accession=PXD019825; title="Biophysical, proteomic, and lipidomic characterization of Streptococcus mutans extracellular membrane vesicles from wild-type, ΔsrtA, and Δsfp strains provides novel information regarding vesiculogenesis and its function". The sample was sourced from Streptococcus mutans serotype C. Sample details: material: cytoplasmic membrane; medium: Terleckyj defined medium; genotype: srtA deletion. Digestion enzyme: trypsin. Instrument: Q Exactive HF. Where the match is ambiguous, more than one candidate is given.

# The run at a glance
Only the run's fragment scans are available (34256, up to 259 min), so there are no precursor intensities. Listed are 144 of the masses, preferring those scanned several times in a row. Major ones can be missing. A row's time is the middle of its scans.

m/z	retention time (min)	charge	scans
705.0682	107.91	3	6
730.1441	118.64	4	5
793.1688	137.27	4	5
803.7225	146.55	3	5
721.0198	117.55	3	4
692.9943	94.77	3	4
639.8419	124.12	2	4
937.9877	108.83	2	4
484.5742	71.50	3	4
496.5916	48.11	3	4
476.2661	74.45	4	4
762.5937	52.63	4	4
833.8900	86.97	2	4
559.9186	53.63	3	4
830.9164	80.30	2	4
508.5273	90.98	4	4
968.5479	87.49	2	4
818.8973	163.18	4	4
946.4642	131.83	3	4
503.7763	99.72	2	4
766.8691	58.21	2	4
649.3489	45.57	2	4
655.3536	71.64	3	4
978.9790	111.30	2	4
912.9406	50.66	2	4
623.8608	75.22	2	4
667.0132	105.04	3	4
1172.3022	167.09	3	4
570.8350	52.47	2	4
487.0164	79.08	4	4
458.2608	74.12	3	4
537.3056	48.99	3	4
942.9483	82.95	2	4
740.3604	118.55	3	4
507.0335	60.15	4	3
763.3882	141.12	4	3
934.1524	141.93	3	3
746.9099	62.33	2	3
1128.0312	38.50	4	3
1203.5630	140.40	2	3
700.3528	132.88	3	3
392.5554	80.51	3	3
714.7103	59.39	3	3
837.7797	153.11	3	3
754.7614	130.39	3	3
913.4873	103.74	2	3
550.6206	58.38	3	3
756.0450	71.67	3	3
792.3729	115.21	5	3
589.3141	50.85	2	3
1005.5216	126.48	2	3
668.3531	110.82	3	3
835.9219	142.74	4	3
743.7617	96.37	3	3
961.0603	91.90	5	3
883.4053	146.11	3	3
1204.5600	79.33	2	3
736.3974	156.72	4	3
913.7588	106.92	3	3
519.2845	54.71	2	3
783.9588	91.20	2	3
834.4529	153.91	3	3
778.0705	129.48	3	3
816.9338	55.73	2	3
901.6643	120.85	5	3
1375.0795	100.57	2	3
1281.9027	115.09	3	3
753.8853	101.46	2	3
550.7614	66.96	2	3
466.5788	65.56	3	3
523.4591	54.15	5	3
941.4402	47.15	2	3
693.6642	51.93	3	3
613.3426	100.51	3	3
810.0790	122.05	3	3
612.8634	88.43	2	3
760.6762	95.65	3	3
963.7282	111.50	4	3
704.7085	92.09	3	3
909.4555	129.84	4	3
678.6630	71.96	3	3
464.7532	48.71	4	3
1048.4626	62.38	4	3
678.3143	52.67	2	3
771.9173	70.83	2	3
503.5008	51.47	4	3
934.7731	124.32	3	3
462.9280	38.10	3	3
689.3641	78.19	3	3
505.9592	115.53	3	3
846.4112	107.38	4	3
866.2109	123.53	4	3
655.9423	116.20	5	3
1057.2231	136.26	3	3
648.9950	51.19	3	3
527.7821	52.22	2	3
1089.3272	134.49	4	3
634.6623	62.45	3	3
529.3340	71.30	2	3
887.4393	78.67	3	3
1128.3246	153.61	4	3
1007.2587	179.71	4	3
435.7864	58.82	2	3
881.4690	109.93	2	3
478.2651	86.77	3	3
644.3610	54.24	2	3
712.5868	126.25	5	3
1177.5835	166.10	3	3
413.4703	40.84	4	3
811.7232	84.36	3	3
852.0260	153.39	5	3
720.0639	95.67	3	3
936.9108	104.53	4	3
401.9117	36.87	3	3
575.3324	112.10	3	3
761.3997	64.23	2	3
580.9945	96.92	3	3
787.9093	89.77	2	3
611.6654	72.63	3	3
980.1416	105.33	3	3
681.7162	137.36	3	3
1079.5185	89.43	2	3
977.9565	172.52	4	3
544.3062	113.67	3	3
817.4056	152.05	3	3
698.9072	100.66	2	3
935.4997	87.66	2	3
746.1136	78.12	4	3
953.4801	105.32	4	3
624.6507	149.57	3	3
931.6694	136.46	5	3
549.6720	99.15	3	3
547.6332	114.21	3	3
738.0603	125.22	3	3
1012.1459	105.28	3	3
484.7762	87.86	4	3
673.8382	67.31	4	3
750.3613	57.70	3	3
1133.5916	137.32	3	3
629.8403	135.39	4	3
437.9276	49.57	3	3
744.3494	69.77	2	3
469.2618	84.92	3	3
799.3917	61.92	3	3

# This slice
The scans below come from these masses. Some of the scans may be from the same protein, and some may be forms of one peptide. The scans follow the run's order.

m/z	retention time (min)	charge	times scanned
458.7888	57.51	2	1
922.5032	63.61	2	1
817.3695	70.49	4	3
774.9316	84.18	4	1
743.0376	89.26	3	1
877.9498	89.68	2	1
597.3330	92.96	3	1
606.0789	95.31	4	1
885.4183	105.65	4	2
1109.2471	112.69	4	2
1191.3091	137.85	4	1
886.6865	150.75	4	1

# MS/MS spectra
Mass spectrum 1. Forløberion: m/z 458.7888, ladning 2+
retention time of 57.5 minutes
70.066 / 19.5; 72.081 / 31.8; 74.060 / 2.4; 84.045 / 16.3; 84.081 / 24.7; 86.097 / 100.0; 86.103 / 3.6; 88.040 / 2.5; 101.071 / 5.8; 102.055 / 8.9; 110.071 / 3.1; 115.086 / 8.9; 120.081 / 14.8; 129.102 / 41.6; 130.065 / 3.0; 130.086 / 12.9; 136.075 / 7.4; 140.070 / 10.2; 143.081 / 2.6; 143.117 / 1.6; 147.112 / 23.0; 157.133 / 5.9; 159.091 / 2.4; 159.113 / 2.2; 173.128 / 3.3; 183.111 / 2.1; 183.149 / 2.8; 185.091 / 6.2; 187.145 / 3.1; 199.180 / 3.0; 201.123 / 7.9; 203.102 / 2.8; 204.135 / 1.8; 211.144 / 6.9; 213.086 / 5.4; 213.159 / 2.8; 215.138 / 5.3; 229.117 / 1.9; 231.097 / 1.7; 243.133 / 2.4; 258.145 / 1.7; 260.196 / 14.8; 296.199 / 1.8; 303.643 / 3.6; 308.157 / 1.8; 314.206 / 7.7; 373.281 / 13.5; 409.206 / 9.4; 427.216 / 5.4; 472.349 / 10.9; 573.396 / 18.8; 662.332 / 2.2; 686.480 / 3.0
Top candidate: ETLTVLLK - near certain
Source protein: ATP-grasp domain-containing protein (IGS65_007910, A0AAX1K1I8)
Fragment annotation:
m/z 72.08: immonium V
m/z 74.06: immonium T
m/z 84.05: immonium E-H2O
m/z 84.08: immonium K-NH3
m/z 86.10: immonium L/I
m/z 102.06: a1
m/z 129.10: y1-H2O
m/z 130.09: y1-NH3
m/z 147.11: y1
m/z 173.13: int TV-CO
m/z 183.11: int TV-H2O
m/z 187.15: int TL-CO
m/z 201.12: int TV
m/z 203.10: a2
m/z 213.09: b2-H2O
m/z 213.16: int VL
m/z 215.14: int TL
m/z 231.10: b2
m/z 260.20: y2
m/z 296.20: int LTV-H2O
m/z 314.21: int LTV
m/z 373.28: y3
m/z 427.22: b4-H2O
m/z 472.35: y4
m/z 573.40: y5
m/z 686.48: y6

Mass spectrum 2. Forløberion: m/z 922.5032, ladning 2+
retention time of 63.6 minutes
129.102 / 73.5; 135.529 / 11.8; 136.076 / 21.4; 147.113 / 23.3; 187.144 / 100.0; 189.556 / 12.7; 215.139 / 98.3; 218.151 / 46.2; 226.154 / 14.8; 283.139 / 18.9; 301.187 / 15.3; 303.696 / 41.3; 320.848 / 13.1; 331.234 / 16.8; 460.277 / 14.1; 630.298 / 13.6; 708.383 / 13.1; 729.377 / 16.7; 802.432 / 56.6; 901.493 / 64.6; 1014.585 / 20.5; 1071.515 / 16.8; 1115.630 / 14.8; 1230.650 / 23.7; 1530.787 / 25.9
Top candidate: no confident match

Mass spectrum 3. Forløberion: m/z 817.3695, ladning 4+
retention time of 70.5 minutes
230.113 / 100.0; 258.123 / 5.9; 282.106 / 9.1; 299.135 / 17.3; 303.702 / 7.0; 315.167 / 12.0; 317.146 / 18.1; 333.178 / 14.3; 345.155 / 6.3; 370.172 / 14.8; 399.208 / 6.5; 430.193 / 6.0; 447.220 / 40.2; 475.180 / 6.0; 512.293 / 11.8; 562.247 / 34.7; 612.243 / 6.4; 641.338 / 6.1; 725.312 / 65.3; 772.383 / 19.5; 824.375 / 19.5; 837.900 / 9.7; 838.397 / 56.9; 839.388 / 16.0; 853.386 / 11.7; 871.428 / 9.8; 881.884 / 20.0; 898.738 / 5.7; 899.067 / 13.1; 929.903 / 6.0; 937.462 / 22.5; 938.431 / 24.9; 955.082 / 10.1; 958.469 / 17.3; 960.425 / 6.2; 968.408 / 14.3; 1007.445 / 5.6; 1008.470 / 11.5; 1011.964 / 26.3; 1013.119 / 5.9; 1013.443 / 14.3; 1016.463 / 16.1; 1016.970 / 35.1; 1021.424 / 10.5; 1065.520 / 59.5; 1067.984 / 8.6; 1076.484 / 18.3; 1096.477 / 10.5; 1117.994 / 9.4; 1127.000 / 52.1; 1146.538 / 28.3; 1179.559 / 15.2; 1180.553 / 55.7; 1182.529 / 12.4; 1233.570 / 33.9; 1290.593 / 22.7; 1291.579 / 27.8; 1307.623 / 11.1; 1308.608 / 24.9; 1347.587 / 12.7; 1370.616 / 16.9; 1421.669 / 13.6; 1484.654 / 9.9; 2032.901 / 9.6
Top candidate: none found
Part of the spectrum fits: AQTEFLDYNHSGMSVMELSHR, 3+, precursor 818.04. Ions: y3 399.21, b4 430.19, y4 512.29, y5 641.34, y6 772.38, y10 1146.54, y11 1233.57

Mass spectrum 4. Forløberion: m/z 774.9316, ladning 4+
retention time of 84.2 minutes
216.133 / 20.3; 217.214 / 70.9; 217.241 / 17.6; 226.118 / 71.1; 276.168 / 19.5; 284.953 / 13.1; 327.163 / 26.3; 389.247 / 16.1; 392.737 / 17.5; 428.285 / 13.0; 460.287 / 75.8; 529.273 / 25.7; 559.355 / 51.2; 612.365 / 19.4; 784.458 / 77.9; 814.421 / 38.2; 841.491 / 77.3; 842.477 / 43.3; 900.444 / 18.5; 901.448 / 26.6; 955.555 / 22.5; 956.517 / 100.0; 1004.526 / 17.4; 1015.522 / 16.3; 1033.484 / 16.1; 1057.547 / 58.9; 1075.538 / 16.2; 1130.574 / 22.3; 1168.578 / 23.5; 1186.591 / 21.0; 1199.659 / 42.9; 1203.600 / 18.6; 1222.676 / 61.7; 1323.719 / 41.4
Top candidate: no confident match

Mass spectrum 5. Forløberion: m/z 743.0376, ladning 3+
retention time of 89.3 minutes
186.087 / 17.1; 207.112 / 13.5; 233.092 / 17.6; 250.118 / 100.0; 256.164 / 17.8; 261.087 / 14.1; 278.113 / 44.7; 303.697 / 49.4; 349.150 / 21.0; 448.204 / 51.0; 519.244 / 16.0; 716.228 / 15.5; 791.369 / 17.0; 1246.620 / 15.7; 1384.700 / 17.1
Top candidate: NYAAILPTHEEGWLLAN(deam)GEK - very likely
Source protein: ATP-grasp domain-containing protein (IGS65_007910, A0AAX1K1I8)
Fragment annotation:
m/z 250.12: a2
m/z 256.16: int AAI
m/z 261.09: b2-NH3
m/z 278.11: b2
m/z 349.15: b3
m/z 448.20: y4
m/z 519.24: y5
m/z 791.37: y14 2+
m/z 1246.62: y11

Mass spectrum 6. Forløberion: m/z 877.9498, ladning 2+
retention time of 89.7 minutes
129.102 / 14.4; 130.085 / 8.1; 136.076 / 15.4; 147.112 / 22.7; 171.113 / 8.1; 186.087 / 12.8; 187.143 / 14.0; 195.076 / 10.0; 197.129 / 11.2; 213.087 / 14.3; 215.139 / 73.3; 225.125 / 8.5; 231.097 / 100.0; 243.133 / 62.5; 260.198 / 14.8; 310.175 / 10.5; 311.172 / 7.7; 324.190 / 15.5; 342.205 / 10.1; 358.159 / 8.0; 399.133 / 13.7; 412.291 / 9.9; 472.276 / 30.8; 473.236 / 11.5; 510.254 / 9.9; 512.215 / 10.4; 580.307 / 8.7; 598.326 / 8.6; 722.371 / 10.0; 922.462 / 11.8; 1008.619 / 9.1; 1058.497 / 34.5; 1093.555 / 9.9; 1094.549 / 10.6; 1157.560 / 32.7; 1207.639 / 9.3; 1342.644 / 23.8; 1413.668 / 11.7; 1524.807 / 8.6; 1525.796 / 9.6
Top candidate: ELVANAVDIDEIYYK - near certain
Source protein: ABC transporter ATP-binding protein (IGS65_003065, A0AAX1K4Q4)
Fragment annotation:
m/z 129.10: y1-H2O
m/z 130.09: y1-NH3
m/z 136.08: immonium Y
m/z 147.11: y1
m/z 171.11: int VA
m/z 186.09: int AN
m/z 215.14: a2
m/z 225.13: b2-H2O
m/z 243.13: b2
m/z 310.18: y2
m/z 324.19: b3-H2O
m/z 342.21: b3
m/z 358.16: int IDE
m/z 473.24: y3
m/z 510.25: b5-NH3
m/z 580.31: b6-H2O
m/z 598.33: b6
m/z 1058.50: y8
m/z 1157.56: y9
m/z 1342.64: y11
m/z 1413.67: y12

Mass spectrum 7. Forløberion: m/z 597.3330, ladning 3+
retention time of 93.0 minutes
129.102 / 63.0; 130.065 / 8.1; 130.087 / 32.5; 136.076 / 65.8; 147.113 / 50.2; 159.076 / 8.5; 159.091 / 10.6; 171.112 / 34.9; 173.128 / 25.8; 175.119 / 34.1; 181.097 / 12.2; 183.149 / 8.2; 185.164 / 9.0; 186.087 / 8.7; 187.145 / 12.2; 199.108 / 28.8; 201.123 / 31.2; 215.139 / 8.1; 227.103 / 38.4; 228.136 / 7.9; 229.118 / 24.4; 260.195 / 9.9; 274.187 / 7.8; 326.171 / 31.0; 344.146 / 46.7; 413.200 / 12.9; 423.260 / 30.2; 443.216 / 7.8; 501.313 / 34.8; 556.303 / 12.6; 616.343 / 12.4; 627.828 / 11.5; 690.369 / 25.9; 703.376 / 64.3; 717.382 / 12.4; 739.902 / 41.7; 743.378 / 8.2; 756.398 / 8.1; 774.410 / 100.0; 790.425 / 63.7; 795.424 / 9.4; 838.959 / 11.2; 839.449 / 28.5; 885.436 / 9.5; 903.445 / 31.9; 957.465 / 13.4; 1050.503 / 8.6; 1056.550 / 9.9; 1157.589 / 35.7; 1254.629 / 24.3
Top candidate: IPTVDVNRFPLDYLK - near certain
Source protein: ATP-grasp domain-containing protein (IGS65_007910, A0AAX1K1I8)
Fragment annotation:
m/z 129.10: y1-H2O
m/z 130.09: y1-NH3
m/z 136.08: immonium Y
m/z 147.11: y1
m/z 183.15: a2
m/z 260.20: y2
m/z 326.17: int PLD
m/z 413.20: int PTVD
m/z 423.26: y3
m/z 690.37: y11 2+
m/z 739.90: y12 2+
m/z 790.43: y13 2+
m/z 838.96: y14 2+
Probably mixed in: IDDLVANFEASDNIVR, 3+, precursor 597.63. Ions: y1 175.12, b2 229.12, y2 274.19, b3 344.15, y4 501.31, y5 616.34, y6 703.38, y7 774.41, y8 903.45

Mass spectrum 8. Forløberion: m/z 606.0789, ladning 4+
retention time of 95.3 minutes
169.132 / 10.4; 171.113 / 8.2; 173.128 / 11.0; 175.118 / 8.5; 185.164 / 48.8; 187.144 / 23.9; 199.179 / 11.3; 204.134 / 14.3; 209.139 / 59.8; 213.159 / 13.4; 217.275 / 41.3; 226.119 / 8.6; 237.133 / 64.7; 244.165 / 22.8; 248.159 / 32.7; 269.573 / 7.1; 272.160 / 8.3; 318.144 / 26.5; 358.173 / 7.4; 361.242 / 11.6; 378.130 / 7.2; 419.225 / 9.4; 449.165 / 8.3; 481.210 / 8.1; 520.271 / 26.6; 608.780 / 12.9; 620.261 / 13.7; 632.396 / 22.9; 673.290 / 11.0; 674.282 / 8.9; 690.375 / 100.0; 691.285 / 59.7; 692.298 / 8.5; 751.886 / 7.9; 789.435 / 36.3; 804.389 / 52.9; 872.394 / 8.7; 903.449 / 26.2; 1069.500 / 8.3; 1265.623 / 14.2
Top candidate: HVPNADKVIDESLTLVGLTNTGK - very likely
Source protein: ABC transporter ATP-binding protein (IGS65_003065, A0AAX1K4Q4)
Fragment annotation:
m/z 204.13: y2
m/z 209.14: a2
m/z 237.13: b2
m/z 272.16: int GLT
m/z 419.23: y4
m/z 520.27: y5
m/z 690.38: y7
m/z 751.89: b14-NH3 2+
m/z 789.44: y8

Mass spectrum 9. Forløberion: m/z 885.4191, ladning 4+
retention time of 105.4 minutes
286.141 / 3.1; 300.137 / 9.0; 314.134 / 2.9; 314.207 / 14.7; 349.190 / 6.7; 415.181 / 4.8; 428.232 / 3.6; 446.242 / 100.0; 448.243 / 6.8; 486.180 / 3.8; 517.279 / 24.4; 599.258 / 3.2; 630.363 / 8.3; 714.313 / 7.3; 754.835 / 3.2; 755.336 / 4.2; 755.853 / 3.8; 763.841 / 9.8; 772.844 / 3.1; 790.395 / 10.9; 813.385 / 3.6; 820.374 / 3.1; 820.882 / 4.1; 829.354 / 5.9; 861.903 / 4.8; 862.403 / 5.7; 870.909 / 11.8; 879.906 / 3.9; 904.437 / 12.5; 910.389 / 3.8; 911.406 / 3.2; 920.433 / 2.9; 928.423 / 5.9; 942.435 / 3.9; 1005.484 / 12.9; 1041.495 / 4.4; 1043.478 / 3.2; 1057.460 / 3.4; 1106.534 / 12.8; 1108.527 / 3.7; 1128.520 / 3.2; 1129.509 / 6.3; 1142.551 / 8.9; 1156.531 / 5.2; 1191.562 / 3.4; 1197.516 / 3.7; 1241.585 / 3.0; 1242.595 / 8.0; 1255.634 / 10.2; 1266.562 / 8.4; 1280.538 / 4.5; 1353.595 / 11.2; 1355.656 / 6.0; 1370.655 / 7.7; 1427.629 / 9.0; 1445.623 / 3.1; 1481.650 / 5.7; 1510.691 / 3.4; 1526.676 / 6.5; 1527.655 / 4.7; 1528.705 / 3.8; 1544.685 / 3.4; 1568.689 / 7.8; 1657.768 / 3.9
Top candidate: TIVFNTNHDVLDGTETVISGASC(cam)TTNC(cam)LAPMAK at M+1 - very likely
Source protein: Glyceraldehyde-3-phosphate dehydrogenase (gapC, Q8DVV3)
Fragment annotation:
m/z 286.14: int LDG
m/z 300.14: int APM
m/z 314.21: b3
m/z 349.19: y3
m/z 428.23: y4-H2O
m/z 446.24: y4
m/z 517.28: y5
m/z 630.36: y6
m/z 870.91: b16-NH3 2+
m/z 904.44: y8
m/z 920.43: b17-NH3 2+
m/z 1005.48: y9
m/z 1106.53: y10
m/z 1266.56: y11
m/z 1353.60: y12
m/z 1481.65: y14
m/z 1568.69: y15

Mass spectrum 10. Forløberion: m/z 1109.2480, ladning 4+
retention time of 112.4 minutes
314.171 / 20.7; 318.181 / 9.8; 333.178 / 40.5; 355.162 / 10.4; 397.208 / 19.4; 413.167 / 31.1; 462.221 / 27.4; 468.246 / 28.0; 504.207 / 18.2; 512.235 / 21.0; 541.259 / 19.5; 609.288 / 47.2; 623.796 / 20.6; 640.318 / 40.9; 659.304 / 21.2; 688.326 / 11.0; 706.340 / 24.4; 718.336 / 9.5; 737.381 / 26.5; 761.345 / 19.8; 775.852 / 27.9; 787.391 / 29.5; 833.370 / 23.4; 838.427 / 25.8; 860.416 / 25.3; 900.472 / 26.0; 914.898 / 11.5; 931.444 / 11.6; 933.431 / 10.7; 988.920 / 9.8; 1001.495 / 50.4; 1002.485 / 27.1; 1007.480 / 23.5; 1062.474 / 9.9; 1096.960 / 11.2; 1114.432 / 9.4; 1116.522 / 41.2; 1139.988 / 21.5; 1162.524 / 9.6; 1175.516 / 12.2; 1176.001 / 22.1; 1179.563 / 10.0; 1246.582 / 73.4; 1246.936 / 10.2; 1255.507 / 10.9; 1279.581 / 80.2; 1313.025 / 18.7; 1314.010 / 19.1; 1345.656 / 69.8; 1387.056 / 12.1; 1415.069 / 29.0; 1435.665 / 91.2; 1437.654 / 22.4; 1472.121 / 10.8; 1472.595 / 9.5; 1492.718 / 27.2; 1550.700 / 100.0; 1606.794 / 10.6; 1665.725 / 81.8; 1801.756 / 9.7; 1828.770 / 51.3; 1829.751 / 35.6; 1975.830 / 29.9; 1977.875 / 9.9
Top candidate: unknown

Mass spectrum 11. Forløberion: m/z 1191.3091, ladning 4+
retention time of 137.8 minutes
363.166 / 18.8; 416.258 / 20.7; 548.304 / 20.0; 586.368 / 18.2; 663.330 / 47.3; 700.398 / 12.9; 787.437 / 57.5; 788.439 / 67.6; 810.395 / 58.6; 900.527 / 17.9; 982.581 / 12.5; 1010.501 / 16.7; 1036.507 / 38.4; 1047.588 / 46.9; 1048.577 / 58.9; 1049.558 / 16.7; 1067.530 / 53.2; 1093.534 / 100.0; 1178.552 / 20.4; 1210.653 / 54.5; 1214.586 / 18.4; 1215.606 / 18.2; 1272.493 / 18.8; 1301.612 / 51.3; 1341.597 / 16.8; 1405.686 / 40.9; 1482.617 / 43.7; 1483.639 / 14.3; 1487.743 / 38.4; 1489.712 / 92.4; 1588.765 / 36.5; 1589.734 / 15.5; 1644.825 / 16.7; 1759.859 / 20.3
Top candidate: unidentified
Part of the spectrum fits: AAANESYGYTEDPIVSSDIVGMSFGSLFDATQTK, 3+, precursor 1191.22. Ions: y5 548.30, y6 663.33, y7 810.40, y10 1067.53, b12 1272.49, y15 1588.77

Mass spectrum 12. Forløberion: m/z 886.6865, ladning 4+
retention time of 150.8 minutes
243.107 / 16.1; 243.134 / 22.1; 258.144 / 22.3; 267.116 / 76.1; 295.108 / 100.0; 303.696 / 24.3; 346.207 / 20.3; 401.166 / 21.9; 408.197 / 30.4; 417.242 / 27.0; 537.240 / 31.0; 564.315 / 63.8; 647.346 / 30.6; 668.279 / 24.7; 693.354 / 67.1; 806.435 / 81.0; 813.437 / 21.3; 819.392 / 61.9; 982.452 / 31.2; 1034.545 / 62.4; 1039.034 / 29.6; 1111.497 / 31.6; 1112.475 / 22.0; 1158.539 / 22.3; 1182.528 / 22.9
Top candidate: MYIEMIDETNQVSEEIKNQTLDILEFAAQK - very likely
Source protein: Endoribonuclease YbeY (ybeY, Q8DSY7)
Fragment annotation:
m/z 243.11: int NQ
m/z 243.13: int IE
m/z 258.14: y2-NH3
m/z 267.12: a2
m/z 295.11: b2
m/z 346.21: y3
m/z 408.20: b3
m/z 417.24: y4
m/z 537.24: b4
m/z 564.32: y5
m/z 668.28: b5
m/z 693.35: y6
m/z 806.44: y7
m/z 1034.55: y9
m/z 1039.03: y18 2+

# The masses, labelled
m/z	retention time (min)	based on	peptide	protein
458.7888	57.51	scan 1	ETLTVLLK	ATP-grasp domain-containing protein (A0AAX1K1I8)
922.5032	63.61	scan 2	unassigned	-
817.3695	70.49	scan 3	unassigned	-
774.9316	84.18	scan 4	unassigned	-
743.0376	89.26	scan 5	NYAAILPTHEEGWLLAN(deam)GEK	ATP-grasp domain-containing protein (A0AAX1K1I8)
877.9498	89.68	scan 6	ELVANAVDIDEIYYK	ABC transporter ATP-binding protein (A0AAX1K4Q4)
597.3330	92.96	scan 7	IPTVDVNRFPLDYLK	ATP-grasp domain-containing protein (A0AAX1K1I8)
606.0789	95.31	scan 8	HVPNADKVIDESLTLVGLTNTGK	ABC transporter ATP-binding protein (A0AAX1K4Q4)
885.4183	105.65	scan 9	TIVFNTNHDVLDGTETVISGASC(cam)TTNC(cam)LAPMAK at M+1	gapC
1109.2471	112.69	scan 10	unassigned	-
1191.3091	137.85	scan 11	unassigned	-
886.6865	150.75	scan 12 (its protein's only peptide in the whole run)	MYIEMIDETNQVSEEIKNQTLDILEFAAQK	ybeY (rests on one peptide)

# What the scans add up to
- Scans 1, 5 and 7: 3 peptides of ATP-grasp domain-containing protein (IGS65_007910, A0AAX1K1I8). These scans cover residues 17-24, 49-63 and 73-92 of its 393 residues.
- Scans 6 and 8: 2 peptides of ABC transporter ATP-binding protein (IGS65_003065, A0AAX1K4Q4). These scans cover residues 106-128 and 275-289 of its 302 residues.